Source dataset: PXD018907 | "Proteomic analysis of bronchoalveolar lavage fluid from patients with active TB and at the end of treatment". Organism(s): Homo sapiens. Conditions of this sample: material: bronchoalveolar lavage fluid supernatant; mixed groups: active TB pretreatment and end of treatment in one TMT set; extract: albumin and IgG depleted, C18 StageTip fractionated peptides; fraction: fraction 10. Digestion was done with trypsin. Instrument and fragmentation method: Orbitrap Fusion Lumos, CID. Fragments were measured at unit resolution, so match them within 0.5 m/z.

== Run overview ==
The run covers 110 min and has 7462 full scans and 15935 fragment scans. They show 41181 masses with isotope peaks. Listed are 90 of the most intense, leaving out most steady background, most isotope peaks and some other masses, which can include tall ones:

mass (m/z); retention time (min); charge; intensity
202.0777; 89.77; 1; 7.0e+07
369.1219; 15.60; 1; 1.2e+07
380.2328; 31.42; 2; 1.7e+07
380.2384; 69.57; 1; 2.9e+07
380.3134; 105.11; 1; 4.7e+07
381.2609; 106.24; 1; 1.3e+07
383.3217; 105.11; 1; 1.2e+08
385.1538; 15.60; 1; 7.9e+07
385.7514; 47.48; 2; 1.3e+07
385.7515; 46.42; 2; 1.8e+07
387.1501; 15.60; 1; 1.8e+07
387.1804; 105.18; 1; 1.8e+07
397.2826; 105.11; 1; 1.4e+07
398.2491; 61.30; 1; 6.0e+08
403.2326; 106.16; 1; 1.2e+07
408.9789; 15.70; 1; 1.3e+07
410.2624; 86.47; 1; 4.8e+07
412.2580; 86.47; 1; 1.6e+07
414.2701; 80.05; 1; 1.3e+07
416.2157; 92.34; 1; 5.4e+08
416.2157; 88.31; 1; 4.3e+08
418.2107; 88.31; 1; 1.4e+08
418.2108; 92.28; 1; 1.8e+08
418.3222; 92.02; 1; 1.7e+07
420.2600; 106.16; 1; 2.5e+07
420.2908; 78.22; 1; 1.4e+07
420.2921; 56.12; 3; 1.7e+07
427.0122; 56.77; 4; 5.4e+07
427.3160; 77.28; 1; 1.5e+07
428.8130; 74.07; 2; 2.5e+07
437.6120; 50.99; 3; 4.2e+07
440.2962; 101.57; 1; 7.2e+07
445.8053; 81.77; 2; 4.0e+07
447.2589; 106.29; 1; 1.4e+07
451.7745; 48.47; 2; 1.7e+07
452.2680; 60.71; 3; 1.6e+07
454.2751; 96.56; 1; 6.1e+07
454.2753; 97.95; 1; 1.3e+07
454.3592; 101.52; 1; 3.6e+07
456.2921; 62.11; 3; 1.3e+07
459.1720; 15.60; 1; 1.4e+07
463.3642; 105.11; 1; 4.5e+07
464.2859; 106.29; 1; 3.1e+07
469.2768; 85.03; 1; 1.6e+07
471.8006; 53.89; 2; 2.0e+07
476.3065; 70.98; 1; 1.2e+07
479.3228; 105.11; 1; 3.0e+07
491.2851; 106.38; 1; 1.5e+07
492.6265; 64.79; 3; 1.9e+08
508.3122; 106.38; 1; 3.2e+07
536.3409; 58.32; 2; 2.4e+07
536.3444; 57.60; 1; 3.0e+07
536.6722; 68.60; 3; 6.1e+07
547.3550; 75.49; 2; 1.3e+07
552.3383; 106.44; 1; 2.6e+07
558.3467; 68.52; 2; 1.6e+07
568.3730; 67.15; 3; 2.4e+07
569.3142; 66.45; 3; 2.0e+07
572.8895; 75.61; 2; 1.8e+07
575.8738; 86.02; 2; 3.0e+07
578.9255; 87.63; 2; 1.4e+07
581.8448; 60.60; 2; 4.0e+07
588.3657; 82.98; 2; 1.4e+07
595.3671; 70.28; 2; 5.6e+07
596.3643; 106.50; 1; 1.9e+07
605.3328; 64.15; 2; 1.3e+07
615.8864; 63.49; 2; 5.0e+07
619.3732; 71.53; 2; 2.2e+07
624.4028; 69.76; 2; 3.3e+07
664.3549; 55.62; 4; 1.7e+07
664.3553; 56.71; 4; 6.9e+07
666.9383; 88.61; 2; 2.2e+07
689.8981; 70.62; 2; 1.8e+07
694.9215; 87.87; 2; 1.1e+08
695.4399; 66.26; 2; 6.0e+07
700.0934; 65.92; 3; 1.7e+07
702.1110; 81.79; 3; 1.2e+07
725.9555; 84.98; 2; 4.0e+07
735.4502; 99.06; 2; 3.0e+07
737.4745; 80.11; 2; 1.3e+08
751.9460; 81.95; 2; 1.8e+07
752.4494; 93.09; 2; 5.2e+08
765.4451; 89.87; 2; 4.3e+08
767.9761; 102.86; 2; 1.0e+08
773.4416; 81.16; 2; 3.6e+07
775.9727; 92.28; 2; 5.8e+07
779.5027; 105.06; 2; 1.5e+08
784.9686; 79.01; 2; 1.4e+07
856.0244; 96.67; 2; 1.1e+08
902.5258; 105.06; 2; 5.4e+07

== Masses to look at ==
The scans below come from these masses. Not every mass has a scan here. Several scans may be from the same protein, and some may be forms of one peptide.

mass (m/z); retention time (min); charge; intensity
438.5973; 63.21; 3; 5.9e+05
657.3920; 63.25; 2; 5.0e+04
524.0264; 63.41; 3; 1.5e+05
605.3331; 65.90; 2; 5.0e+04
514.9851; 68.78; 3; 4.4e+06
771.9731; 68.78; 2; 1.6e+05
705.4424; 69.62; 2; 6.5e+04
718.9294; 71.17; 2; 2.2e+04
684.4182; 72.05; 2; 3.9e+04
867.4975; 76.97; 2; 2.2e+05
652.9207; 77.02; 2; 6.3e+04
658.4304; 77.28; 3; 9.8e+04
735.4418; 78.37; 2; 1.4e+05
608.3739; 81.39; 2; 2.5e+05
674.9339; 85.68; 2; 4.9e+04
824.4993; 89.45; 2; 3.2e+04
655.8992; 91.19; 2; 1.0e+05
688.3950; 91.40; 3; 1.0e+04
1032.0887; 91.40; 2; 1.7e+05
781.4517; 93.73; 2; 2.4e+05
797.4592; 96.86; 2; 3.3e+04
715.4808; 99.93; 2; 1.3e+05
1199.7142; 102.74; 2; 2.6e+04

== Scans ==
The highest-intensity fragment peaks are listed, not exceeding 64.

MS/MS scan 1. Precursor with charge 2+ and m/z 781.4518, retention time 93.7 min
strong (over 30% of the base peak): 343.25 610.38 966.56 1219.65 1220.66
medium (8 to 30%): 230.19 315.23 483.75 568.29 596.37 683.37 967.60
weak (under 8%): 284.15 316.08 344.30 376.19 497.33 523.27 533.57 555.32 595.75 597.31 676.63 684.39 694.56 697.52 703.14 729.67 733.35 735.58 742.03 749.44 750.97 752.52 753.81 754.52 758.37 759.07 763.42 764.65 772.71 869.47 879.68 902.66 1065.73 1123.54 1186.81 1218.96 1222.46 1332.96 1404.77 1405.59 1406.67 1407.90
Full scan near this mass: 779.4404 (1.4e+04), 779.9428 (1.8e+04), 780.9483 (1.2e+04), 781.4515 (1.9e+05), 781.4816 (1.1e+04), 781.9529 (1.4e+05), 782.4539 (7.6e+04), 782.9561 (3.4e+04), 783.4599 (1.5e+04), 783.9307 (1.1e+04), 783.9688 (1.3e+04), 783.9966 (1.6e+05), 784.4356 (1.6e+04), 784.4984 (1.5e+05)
Explained peaks: 376.19 = y1+ +K[TMT6plex]; 523.27 = y2+ +F; 683.37 = y3+ +C[Carbamidomethyl]; 869.47 = y4+ +W; 966.56 = y5+ +P; 483.75 = y5++; 1219.65 = y8+ +PGV; 610.38 = y8++; 343.25 = b1+ +[TMT6plex]-I; 497.33 = b3+ +PG; 596.37 = b4+ +V; 1186.81 = b8+; 315.23 = a1+; 597.31 = b4+ isotope; 684.39 = y3+ isotope; 967.60 = y5+ isotope; 1220.66 = y8+ isotope
Top hit: [TMT6plex]-IPGVPWC[Carbamidomethyl]FK[TMT6plex]
Estimated probability: 99%
Could also be: none in contention
From: Trefoil factor 3 (TFF3, Q07654)

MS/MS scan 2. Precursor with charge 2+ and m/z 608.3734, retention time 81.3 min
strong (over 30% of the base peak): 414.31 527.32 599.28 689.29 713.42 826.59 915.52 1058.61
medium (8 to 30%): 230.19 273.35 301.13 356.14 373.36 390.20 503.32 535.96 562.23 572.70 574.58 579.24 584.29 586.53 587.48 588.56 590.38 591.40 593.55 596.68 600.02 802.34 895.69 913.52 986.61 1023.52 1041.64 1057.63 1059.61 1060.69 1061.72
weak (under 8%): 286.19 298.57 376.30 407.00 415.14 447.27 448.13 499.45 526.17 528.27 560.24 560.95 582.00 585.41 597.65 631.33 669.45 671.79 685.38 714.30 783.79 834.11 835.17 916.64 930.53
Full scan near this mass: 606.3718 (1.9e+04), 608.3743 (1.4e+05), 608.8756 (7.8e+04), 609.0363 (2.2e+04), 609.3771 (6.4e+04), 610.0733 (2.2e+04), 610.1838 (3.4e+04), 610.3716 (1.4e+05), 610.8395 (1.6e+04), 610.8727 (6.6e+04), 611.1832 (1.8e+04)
Explained peaks: 390.20 = y3+ +SQR; 503.32 = y4+ +L; 689.29 = y5+ +W; 802.34 = y6+ +I; 915.52 = y7+ +L; 301.13 = b1+ +[TMT6plex]-A; 414.31 = b2+ +L; 527.32 = b3+ +I; 713.42 = b4+ +W; 826.59 = b5+ +L; 913.52 = b6+ +S; 1041.64 = b7+ +Q; 286.19 = y2-NH3+; 1023.52 = b7-H2O+; 499.45 = a3+; 685.38 = a4+; 599.28 = p-H2O++; 415.14 = b2+ isotope; 528.27 = b3+ isotope; 714.30 = b4+ isotope; 916.64 = y7+ isotope
Top hit: [TMT6plex]-ALIWLSQR
Estimated probability: 99%
Could also be: none in contention
From: Alpha-2-macroglobulin (A2M, P01023)

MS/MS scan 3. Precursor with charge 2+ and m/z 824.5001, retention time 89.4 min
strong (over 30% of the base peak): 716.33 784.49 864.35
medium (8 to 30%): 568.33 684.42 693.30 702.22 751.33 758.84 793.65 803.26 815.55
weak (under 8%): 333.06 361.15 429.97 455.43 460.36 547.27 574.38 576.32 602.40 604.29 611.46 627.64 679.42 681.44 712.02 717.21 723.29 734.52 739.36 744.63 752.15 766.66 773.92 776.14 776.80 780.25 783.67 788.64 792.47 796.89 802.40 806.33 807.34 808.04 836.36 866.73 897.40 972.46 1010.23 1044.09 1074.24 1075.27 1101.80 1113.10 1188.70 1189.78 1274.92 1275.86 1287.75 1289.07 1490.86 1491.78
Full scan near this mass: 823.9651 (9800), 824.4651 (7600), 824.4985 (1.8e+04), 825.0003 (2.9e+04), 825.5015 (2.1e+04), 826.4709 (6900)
Explained peaks: 574.38 = y3+ +K[TMT6plex]PT; 784.49 = y5+ +PL; 1101.80 = y8+ +GFI; 1188.70 = y9+ +S; 1287.75 = y10+ +V; 361.15 = b1+ +[TMT6plex]-M; 460.36 = b2+ +V; 547.27 = b3+ +S; 604.29 = b4+ +G; 751.33 = b5+ +F; 864.35 = b6+ +I; 716.33 = b9++ +PLK[TMT6plex]; 576.32 = a4+; 815.55 = p-H2O++; 752.15 = b5+ isotope; 1189.78 = y9+ isotope
Top hit: [TMT6plex]-MVSGFIPLK[TMT6plex]PT
Estimated probability: 99%
Could also be: none in contention
From: Alpha-2-macroglobulin (A2M, P01023) (or a close relative)

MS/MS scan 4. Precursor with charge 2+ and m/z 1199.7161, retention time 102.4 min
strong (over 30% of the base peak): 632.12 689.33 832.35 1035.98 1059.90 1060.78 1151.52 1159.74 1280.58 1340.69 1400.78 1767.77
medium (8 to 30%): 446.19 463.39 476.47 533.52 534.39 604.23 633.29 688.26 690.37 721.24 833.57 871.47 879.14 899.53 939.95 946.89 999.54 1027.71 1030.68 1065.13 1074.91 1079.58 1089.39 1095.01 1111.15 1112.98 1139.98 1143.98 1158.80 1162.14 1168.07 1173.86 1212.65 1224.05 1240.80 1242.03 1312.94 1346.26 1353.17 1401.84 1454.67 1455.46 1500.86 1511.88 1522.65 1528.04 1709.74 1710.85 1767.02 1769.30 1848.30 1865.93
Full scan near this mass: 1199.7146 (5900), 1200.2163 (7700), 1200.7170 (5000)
Explained peaks: 463.39 = y2+ +SK[TMT6plex]; 832.35 = y6+; 1059.90 = y8+ +NI; 1158.80 = y9+ +V; 1400.78 = y11+ +NQ; 1767.02 = y15+; 1865.93 = y16+ +V; 1035.98 = y18++ +FG; 476.47 = b2+ +[TMT6plex]-VF; 533.52 = b3+ +G; 632.12 = b4+ +V; 689.33 = b5+ +G; 899.53 = b7+ +PL; 1240.80 = b10+ +VNQ; 446.19 = y2-NH3+; 871.47 = a7+; 633.29 = b4+ isotope; 690.37 = b5+ isotope; 1401.84 = y11+ isotope
Top hit: [TMT6plex]-VFGVGPLVNQVNINALASK[TMT6plex]
Estimated probability: 99%
Could also be: none in contention
From: Complement factor B (CFB, P00751)

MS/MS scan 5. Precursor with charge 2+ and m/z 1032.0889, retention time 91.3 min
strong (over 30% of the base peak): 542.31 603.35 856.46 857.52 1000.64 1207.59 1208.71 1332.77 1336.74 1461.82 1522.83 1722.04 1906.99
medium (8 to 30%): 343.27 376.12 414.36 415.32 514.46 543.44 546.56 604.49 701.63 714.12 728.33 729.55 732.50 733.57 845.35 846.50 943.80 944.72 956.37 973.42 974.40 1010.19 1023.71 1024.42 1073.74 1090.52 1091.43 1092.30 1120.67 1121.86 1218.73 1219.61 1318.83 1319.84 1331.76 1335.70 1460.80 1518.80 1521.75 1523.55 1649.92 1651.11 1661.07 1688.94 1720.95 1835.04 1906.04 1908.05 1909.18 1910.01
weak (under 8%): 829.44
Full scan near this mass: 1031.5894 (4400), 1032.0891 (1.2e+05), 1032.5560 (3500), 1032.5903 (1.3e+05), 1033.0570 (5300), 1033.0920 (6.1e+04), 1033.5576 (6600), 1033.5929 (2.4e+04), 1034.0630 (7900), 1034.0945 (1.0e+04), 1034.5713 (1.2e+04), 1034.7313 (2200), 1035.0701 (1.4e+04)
Explained peaks: 376.12 = y1+ +K[TMT6plex]; 546.56 = y3+ +GL; 603.35 = y4+ +G; 732.50 = y5+ +E; 845.35 = y6+ +L; 973.42 = y7+ +Q; 1120.67 = y8+ +F; 1207.59 = y9+ +S; 1335.70 = y10+ +Q; 1521.75 = y11+ +W; 1649.92 = y12+ +Q; 1720.95 = y13+ +A; 343.27 = b1+ +[TMT6plex]-I; 414.36 = b2+ +A; 542.31 = b3+ +Q; 728.33 = b4+ +W; 856.46 = b5+ +Q; 1090.52 = b7+ +SF; 1218.73 = b8+ +Q; 1331.76 = b9+ +L; 1460.80 = b10+ +E; 514.46 = a3+; 543.44 = b3+ isotope; 733.57 = y5+ isotope; 1651.11 = y12+ isotope
Top hit: [TMT6plex]-IAQWQSFQLEGGLK[TMT6plex]
Estimated probability: 99%
Could also be: none in contention
From: Alpha-2-macroglobulin (A2M, P01023)

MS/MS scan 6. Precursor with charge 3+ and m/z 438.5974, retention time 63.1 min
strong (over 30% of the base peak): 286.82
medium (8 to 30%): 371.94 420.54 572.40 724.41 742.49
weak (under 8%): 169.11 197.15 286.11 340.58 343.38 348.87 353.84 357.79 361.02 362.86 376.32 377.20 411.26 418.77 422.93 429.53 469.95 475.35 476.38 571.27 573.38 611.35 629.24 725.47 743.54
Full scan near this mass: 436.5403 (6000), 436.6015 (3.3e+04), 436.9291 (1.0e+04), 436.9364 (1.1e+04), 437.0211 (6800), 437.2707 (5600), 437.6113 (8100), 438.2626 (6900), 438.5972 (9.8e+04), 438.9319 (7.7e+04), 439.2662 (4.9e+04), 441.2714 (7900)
Explained peaks: 376.32 = y1+ +K[TMT6plex]; 475.35 = y2+ +V; 572.40 = y3+ +P; 286.82 = y3++; 343.38 = y4++ +I; 629.24 = b6+; 742.49 = b7+ +I; 371.94 = b7++; 420.54 = b8++ +P; 469.95 = b9++ +V; 611.35 = b6-H2O+; 724.41 = b7-H2O+; 362.86 = b7-H2O++; 377.20 = y1+ isotope; 476.38 = y2+ isotope; 573.38 = y3+ isotope; 725.47 = b7-H2O+ isotope; 743.54 = b7+ isotope
Top hit: GHFSISIPVK[TMT6plex]
Estimated probability: 99%
Could also be: none in contention
From: Alpha-2-macroglobulin (A2M, P01023)

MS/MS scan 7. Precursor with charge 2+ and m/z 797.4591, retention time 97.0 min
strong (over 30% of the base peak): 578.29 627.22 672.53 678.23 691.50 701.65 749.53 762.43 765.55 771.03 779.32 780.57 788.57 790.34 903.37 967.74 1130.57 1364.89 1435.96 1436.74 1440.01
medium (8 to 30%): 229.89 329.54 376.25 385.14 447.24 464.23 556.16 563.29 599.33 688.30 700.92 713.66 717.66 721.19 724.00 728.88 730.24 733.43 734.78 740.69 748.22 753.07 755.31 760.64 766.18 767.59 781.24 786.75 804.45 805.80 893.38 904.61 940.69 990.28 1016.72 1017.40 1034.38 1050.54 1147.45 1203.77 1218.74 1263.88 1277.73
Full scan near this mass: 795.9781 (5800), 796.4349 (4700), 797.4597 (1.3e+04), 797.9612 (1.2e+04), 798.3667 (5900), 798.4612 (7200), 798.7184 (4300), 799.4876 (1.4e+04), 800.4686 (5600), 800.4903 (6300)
Explained peaks: 376.25 = y1+ +K[TMT6plex]; 447.24 = y2+ +A; 578.29 = y3+ +M; 691.50 = y4+ +I; 804.45 = y5+ +L; 967.74 = y6+ +Y; 1130.57 = y7+ +Y; 1277.73 = y8+ +F; 464.23 = b2+ +[TMT6plex]-SF; 627.22 = b3+ +Y; 790.34 = b4+ +Y; 903.37 = b5+ +L; 1016.72 = b6+ +I; 1147.45 = b7+ +M; 1218.74 = b8+ +A; 599.33 = a3+; 788.57 = p-H2O++
Top hit: [TMT6plex]-SFYYLIMAK[TMT6plex]
Estimated probability: 99%
Could also be: none in contention
From: Alpha-2-macroglobulin (A2M, P01023)

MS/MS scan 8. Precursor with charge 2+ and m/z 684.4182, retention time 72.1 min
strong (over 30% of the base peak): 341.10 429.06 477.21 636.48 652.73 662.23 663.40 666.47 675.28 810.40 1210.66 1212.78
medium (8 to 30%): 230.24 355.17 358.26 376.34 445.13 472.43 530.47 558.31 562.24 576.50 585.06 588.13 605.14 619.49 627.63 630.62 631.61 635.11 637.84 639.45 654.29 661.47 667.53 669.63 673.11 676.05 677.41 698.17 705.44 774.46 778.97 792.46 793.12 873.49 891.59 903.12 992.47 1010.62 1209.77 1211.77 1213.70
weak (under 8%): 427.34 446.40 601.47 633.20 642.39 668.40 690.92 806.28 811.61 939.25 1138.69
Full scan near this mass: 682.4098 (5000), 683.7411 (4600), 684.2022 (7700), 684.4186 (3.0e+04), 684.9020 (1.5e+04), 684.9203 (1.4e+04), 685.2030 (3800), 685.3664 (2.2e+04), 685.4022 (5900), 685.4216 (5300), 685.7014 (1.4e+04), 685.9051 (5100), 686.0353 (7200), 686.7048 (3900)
Explained peaks: 376.34 = y1+ +K[TMT6plex]; 477.21 = y2+ +T; 576.50 = y3+ +V; 663.40 = y4+ +S; 810.40 = y5+ +F; 1010.62 = y7+ +SL; 445.13 = b3+ +[TMT6plex]-GAS; 558.31 = b4+ +L; 705.44 = b5+ +F; 792.46 = b6+ +S; 891.59 = b7+ +V; 992.47 = b8+ +T; 427.34 = b3-H2O+; 774.46 = b6-H2O+; 873.49 = b7-H2O+; 677.41 = a5+; 358.26 = b2+ or y1-H2O+; 675.28 = p-H2O++
Top hit: [TMT6plex]-GASLFSVTK[TMT6plex]
Estimated probability: 99%
Could also be: none in contention
From: Plasminogen (PLG, P00747) (or a close relative)

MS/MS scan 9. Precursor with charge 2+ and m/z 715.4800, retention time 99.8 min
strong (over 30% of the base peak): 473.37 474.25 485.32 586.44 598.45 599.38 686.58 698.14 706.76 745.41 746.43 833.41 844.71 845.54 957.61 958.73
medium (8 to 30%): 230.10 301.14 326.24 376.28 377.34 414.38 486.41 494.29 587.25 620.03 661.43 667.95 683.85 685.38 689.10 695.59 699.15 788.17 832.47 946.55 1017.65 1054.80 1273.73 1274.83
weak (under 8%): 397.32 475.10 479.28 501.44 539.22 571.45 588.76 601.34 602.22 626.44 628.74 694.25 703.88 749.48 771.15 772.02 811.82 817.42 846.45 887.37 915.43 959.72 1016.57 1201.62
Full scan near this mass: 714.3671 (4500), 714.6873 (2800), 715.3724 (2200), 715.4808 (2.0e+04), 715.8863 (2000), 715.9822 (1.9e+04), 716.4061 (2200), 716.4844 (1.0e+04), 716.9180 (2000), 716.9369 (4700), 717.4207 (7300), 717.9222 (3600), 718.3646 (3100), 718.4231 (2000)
Explained peaks: 376.28 = y1+ +K[TMT6plex]; 473.37 = y2+ +P; 586.44 = y3+ +L; 685.38 = y4+ +V; 832.47 = y5+ +F; 1016.57 = y7+ +AL; 301.14 = b1+ +[TMT6plex]-A; 414.38 = b2+ +L; 485.32 = b3+ +A; 598.45 = b4+ +L; 745.41 = b5+ +F; 844.71 = b6+ +V; 957.61 = b7+ +L; 1054.80 = b8+ +P; 397.32 = b2-NH3+; 706.76 = p-H2O++; 486.41 = b3+ isotope; 587.25 = y3+ isotope
Top hit: [TMT6plex]-ALALFVLPK[TMT6plex]
Estimated probability: 99%
Could also be: none in contention
From: Thyroxine-binding globulin (SERPINA7, P05543)

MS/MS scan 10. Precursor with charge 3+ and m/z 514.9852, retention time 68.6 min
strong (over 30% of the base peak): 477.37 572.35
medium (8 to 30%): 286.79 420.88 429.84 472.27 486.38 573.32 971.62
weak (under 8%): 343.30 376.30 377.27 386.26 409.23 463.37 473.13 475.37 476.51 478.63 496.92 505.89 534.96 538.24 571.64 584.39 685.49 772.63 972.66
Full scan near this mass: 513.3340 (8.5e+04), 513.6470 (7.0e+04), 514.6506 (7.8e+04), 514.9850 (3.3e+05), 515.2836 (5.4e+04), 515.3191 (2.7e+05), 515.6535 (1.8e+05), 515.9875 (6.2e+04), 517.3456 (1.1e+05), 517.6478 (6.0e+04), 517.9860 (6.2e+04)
Compared with scan 6, the neutral mass is about 229.16 Da heavier. The peaks in common include that scan's y1+, y2+ and y3+. Shifted by that mass, divided by the ion's charge: that scan's b7+ to 971.62, b7++ to 486.38.
Explained peaks: 376.30 = y1+ +K[TMT6plex]; 475.37 = y2+ +V; 572.35 = y3+ +P; 685.49 = y4+ +I; 972.66 = y7+ +SIS; 386.26 = b5++; 429.84 = b6++ +S; 971.62 = b7+ +I; 486.38 = b7++; 420.88 = b6-H2O++; 477.37 = b7-H2O++; 573.32 = y3+ isotope
Top hit: [TMT6plex]-GHFSISIPVK[TMT6plex]
Estimated probability: 99%
Could also be: none in contention
From: Alpha-2-macroglobulin (A2M, P01023)

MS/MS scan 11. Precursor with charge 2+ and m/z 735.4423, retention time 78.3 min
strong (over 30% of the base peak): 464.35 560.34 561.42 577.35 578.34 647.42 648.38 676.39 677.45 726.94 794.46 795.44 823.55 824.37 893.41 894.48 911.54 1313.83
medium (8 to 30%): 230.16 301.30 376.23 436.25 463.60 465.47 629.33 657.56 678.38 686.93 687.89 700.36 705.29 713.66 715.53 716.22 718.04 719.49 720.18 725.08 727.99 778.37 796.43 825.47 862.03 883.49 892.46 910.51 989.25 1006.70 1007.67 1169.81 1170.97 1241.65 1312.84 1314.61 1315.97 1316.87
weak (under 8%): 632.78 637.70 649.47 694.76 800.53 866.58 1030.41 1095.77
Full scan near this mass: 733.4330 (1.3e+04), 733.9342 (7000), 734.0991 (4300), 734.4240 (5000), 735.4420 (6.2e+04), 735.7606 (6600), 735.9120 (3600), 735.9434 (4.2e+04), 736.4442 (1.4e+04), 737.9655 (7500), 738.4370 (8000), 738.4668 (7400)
Explained peaks: 376.23 = y1+ +K[TMT6plex]; 560.34 = y3+ +PS; 647.42 = y4+ +S; 794.46 = y5+ +F; 893.41 = y6+ +V; 1006.70 = y7+ +L; 1169.81 = y8+ +Y; 301.30 = b1+ +[TMT6plex]-A; 464.35 = b2+ +Y; 577.35 = b3+ +L; 676.39 = b4+ +V; 823.55 = b5+ +F; 910.51 = b6+ +S; 1007.67 = b7+ +P; 892.46 = b6-H2O+; 436.25 = a2+
Top hit: [TMT6plex]-AYLVFSPSK[TMT6plex]
Estimated probability: 99%
Could also be: none in contention
From: Alpha-2-macroglobulin (A2M, P01023)

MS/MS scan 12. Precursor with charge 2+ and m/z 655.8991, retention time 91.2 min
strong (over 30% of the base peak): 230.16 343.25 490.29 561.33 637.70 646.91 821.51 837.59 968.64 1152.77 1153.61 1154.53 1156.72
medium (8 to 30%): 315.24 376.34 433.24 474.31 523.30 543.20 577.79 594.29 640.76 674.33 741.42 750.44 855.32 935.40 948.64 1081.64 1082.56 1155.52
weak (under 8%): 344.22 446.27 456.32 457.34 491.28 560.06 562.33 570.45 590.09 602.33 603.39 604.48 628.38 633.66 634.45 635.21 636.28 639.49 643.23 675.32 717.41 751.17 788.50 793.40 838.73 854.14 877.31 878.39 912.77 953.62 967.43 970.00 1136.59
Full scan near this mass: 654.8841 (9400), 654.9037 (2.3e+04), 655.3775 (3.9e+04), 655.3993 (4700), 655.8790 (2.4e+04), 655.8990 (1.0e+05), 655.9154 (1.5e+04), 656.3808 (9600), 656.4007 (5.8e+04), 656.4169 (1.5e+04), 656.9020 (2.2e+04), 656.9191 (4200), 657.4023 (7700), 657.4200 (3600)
Explained peaks: 376.34 = y1+ +K[TMT6plex]; 750.44 = y4+ +LFN; 821.51 = y5+ +A; 561.33 = b3+ +[TMT6plex]-M[Oxidation]IA; 674.33 = b4+ +L; 935.40 = b6+ +FN; 543.20 = b3-H2O+; 490.29 = y2+ or b2+; 646.91 = p-H2O++; 562.33 = b3+ isotope; 675.32 = b4+ isotope
Top hit: [TMT6plex]-M[Oxidation]IALFNK[TMT6plex]
Estimated probability: 85%
Could also be: [TMT6plex]-IM[Oxidation]ALFNK[TMT6plex] (confidence 5%)
These differ by one swap of neighbours.
From: ADP-ribosylation factor-like protein 8A (ARL8A, Q96BM9)

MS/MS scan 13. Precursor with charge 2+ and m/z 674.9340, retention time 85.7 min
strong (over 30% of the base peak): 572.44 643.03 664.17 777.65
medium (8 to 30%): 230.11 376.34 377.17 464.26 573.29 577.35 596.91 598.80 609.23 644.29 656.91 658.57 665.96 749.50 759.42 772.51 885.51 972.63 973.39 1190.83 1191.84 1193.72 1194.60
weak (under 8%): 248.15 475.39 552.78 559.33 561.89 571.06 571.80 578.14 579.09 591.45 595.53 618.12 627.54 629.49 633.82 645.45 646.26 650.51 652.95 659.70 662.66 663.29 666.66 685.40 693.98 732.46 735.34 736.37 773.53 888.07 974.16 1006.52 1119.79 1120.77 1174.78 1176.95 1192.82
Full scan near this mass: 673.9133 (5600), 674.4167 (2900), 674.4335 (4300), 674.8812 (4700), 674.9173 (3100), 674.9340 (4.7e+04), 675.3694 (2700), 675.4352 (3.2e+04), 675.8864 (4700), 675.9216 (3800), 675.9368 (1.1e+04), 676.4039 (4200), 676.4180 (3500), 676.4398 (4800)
Against scan 6, this peptide measures about 35.08 Da heavier. Recurring here: scan 6's y1+, y2+ and y3+. Shifted by that mass: scan 6's b6+ to 664.17 (b4+ here), b7+ to 777.65 (b5+ here).
Explained peaks: 376.34 = y1+ +K[TMT6plex]; 475.39 = y2+ +V; 572.44 = y3+ +P; 685.40 = y4+ +I; 772.51 = y5+ +S; 885.51 = y6+ +I; 972.63 = y7+ +S; 464.26 = b2+ +[TMT6plex]-FS; 577.35 = b3+ +I; 664.17 = b4+ +S; 777.65 = b5+ +I; 559.33 = b3-H2O+; 759.42 = b5-H2O+; 749.50 = a5+; 665.96 = p-H2O++; 573.29 = y3+ isotope; 773.53 = y5+ isotope
Top hit: [TMT6plex]-FSISIPVK[TMT6plex]
Estimated probability: 99%
Could also be: none in contention
From: Alpha-2-macroglobulin (A2M, P01023)

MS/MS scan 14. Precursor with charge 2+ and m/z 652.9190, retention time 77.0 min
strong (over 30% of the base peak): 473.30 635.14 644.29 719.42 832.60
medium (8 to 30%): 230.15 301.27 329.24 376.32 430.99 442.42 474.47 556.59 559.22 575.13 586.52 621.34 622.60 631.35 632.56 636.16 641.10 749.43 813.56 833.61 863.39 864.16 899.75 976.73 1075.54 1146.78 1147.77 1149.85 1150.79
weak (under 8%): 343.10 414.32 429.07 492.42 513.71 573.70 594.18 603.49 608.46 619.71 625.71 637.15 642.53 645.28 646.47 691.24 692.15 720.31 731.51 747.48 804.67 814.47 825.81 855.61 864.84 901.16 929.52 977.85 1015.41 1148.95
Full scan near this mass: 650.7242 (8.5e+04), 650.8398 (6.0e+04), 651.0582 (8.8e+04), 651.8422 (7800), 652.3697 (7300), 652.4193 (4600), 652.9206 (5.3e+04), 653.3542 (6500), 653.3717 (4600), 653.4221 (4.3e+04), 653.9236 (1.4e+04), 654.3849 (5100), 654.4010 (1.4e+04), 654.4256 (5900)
Explained peaks: 376.32 = y1+ +K[TMT6plex]; 473.30 = y2+ +P; 586.52 = y3+ +L; 749.43 = y4+ +Y; 863.39 = y5+ +N; 976.73 = y6+ +L; 329.24 = b1+ +[TMT6plex]-V; 442.42 = b2+ +L; 556.59 = b3+ +N; 719.42 = b4+ +Y; 832.60 = b5+ +L; 929.52 = b6+ +P; 731.51 = y4-H2O+; 301.27 = a1+; 414.32 = a2+; 644.29 = p-H2O++; 474.47 = y2+ isotope; 720.31 = b4+ isotope; 833.61 = b5+ isotope; 977.85 = y6+ isotope
Top hit: [TMT6plex]-VLNYLPK[TMT6plex]
Estimated probability: 99%
Could also be: none in contention
From: Alpha-2-macroglobulin (A2M, P01023) (or a close relative)

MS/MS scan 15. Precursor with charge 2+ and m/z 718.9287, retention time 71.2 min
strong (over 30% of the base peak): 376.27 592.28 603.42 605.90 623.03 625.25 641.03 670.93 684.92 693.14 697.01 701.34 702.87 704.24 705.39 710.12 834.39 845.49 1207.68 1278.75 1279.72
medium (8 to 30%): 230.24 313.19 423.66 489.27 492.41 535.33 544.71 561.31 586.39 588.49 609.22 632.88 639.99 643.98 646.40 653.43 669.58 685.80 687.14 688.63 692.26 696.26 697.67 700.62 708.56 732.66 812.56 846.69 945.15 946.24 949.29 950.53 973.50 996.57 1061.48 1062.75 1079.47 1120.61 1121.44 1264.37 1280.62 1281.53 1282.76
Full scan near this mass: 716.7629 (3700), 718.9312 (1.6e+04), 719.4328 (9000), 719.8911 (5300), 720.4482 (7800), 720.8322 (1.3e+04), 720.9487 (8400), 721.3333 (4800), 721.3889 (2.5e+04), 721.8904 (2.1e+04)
Relative to scan 5, this peptide measures about 626.32 Da lighter. The peaks in common include that scan's y1+, y4+, y6+, y7+ and y8+. Shifted by that mass: scan 5's b8+ to 592.28 (b3+ here), b10+ to 834.39 (b5+ here).
Explained peaks: 376.27 = y1+ +K[TMT6plex]; 489.27 = y2+ +L; 603.42 = y4+ +GG; 845.49 = y6+ +LE; 973.50 = y7+ +Q; 1120.61 = y8+ +F; 592.28 = b3+ +[TMT6plex]-SFQ; 834.39 = b5+ +LE; 1061.48 = b8+ +GGL; 586.39 = y4-NH3+; 710.12 = p-H2O++; 846.69 = y6+ isotope
Top hit: [TMT6plex]-SFQLEGGLK[TMT6plex]
Estimated probability: 99%
Could also be: none in contention
From: Alpha-2-macroglobulin (A2M, P01023)

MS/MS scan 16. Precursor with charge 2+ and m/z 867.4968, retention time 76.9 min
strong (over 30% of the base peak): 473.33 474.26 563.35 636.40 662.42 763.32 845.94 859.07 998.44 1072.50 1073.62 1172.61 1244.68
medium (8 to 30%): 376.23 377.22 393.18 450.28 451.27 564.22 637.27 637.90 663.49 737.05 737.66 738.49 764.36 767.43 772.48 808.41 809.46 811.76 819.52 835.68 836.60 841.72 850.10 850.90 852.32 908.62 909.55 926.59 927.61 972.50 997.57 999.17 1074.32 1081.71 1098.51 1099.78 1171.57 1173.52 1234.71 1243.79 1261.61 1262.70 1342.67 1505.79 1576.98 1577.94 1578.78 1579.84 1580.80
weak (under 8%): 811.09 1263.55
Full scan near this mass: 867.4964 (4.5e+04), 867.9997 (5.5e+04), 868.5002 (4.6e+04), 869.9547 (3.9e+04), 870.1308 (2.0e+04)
Explained peaks: 376.23 = y1+ +K[TMT6plex]; 473.33 = y2+ +P; 636.40 = y3+ +Y; 808.41 = y5+ +AT; 1072.50 = y7+ +TY; 1171.57 = y8+ +V; 393.18 = b1+ +[TMT6plex]-Y; 450.28 = b2+ +G; 563.35 = b3+ +L; 662.42 = b4+ +V; 763.32 = b5+ +T; 926.59 = b6+ +Y; 997.57 = b7+ +A; 1098.51 = b8+ +T; 1261.61 = b9+ +Y; 564.22 = b3+ isotope; 637.27 = y3+ isotope; 663.49 = b4+ isotope; 764.36 = b5+ isotope
Top hit: [TMT6plex]-YGLVTYATYPK[TMT6plex]
Estimated probability: 99%
Could also be: none in contention
From: Complement factor B (CFB, P00751)

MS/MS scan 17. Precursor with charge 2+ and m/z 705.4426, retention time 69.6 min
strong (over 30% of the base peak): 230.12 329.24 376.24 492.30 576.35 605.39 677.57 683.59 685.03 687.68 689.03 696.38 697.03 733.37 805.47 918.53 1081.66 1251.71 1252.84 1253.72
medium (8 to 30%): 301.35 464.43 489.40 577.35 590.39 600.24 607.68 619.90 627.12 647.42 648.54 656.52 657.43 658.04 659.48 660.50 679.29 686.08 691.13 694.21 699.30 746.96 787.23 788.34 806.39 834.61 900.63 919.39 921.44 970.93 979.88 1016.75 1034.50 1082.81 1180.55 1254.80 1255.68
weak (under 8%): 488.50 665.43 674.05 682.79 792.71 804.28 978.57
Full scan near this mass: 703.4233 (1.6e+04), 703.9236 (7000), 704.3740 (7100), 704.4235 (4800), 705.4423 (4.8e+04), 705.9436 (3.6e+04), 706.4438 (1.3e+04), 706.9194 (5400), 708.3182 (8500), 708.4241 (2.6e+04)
Explained peaks: 376.24 = y1+ +K[TMT6plex]; 489.40 = y2+ +L; 576.35 = y3+ +S; 677.57 = y4+ +T; 805.47 = y5+ +Q; 918.53 = y6+ +L; 1081.66 = y7+ +Y; 329.24 = b1+ +[TMT6plex]-V; 492.30 = b2+ +Y; 605.39 = b3+ +L; 733.37 = b4+ +Q; 834.61 = b5+ +T; 921.44 = b6+ +S; 1034.50 = b7+ +L; 659.48 = y4-H2O+; 301.35 = a1+; 464.43 = a2+; 696.38 = p-H2O++; 806.39 = y5+ isotope; 919.39 = y6+ isotope; 1082.81 = y7+ isotope
Top hit: [TMT6plex]-VYLQTSLK[TMT6plex]
Estimated probability: 99%
Could also be: none in contention
From: Alpha-2-macroglobulin (A2M, P01023)

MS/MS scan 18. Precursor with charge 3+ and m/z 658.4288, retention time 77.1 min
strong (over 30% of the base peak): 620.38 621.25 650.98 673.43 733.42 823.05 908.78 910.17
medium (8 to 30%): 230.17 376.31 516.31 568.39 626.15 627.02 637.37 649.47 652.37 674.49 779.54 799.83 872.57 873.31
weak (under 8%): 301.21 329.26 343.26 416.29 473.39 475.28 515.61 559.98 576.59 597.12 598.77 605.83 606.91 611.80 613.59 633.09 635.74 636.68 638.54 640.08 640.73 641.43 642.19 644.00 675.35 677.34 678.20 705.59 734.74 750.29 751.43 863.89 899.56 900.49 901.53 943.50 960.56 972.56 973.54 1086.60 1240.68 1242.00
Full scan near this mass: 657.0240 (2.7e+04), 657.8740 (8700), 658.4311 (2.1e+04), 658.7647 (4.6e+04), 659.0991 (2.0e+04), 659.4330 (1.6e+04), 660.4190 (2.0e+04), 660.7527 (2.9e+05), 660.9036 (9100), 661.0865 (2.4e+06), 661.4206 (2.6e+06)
Explained peaks: 376.31 = y1+ +K[TMT6plex]; 475.28 = y2+ +V; 673.43 = y4+ +PT; 516.31 = y5++ +K[TMT6plex]; 621.25 = y7++ +PL; 779.54 = y10++ +GFI; 823.05 = y11++ +S; 329.26 = b1+ +[TMT6plex]-V; 416.29 = b2+ +S; 473.39 = b3+ +G; 620.38 = b4+ +F; 733.42 = b5+ +I; 943.50 = b7+ +PL; 650.98 = b8++ +K[TMT6plex]; 799.83 = b11++ +PTV; 301.21 = a1+; 652.37 = p-H2O+++; 674.49 = y4+ isotope
Top hit: [TMT6plex]-VSGFIPLK[TMT6plex]PTVK[TMT6plex]
Estimated probability: 99%
Could also be: none in contention
From: Alpha-2-macroglobulin (A2M, P01023) (or a close relative)

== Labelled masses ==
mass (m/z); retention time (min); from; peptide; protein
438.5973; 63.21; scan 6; GHFSISIPVK[TMT6plex]; A2M
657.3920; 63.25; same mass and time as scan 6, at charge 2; GHFSISIPVK[TMT6plex]; A2M
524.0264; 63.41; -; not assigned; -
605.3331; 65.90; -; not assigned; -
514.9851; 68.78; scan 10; [TMT6plex]-GHFSISIPVK[TMT6plex]; A2M
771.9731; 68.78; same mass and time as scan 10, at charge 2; [TMT6plex]-GHFSISIPVK[TMT6plex]; A2M
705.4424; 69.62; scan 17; [TMT6plex]-VYLQTSLK[TMT6plex]; A2M
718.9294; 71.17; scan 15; [TMT6plex]-SFQLEGGLK[TMT6plex]; A2M
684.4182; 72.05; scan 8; [TMT6plex]-GASLFSVTK[TMT6plex]; PLG (or a close relative)
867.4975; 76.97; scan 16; [TMT6plex]-YGLVTYATYPK[TMT6plex]; CFB
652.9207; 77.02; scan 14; [TMT6plex]-VLNYLPK[TMT6plex]; A2M (or a close relative)
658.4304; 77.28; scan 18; [TMT6plex]-VSGFIPLK[TMT6plex]PTVK[TMT6plex]; A2M (or a close relative)
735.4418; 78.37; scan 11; [TMT6plex]-AYLVFSPSK[TMT6plex]; A2M
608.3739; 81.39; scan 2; [TMT6plex]-ALIWLSQR; A2M
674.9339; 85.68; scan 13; [TMT6plex]-FSISIPVK[TMT6plex]; A2M
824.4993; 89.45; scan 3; [TMT6plex]-MVSGFIPLK[TMT6plex]PT; A2M (or a close relative)
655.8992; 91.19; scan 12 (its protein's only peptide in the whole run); [TMT6plex]-M[Oxidation]IALFNK[TMT6plex]; ARL8A (rests on one peptide)
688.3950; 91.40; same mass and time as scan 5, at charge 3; [TMT6plex]-IAQWQSFQLEGGLK[TMT6plex]; A2M
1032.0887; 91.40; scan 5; [TMT6plex]-IAQWQSFQLEGGLK[TMT6plex]; A2M
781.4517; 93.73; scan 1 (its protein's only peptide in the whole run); [TMT6plex]-IPGVPWC[Carbamidomethyl]FK[TMT6plex]; TFF3 (rests on one peptide)
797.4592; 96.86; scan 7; [TMT6plex]-SFYYLIMAK[TMT6plex]; A2M
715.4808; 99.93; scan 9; [TMT6plex]-ALALFVLPK[TMT6plex]; SERPINA7
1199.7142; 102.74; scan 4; [TMT6plex]-VFGVGPLVNQVNINALASK[TMT6plex]; CFB

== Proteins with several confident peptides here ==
- Scans 2, 3, 5, 6, 7, 10, 11, 13, 14, 15, 17 and 18: 11 peptides of Alpha-2-macroglobulin (A2M, P01023). These scans cover residues 175-188, 448-456, 494-502, 522-531, 814-820, 1066-1073, 1322-1329 and 1385-1397 of its 1474 residues. 3 of the peptides could also come from a close relative.
- Scans 4 and 16: 2 peptides of Complement factor B (CFB, P00751). These scans cover residues 309-319 and 427-445 of its 764 residues.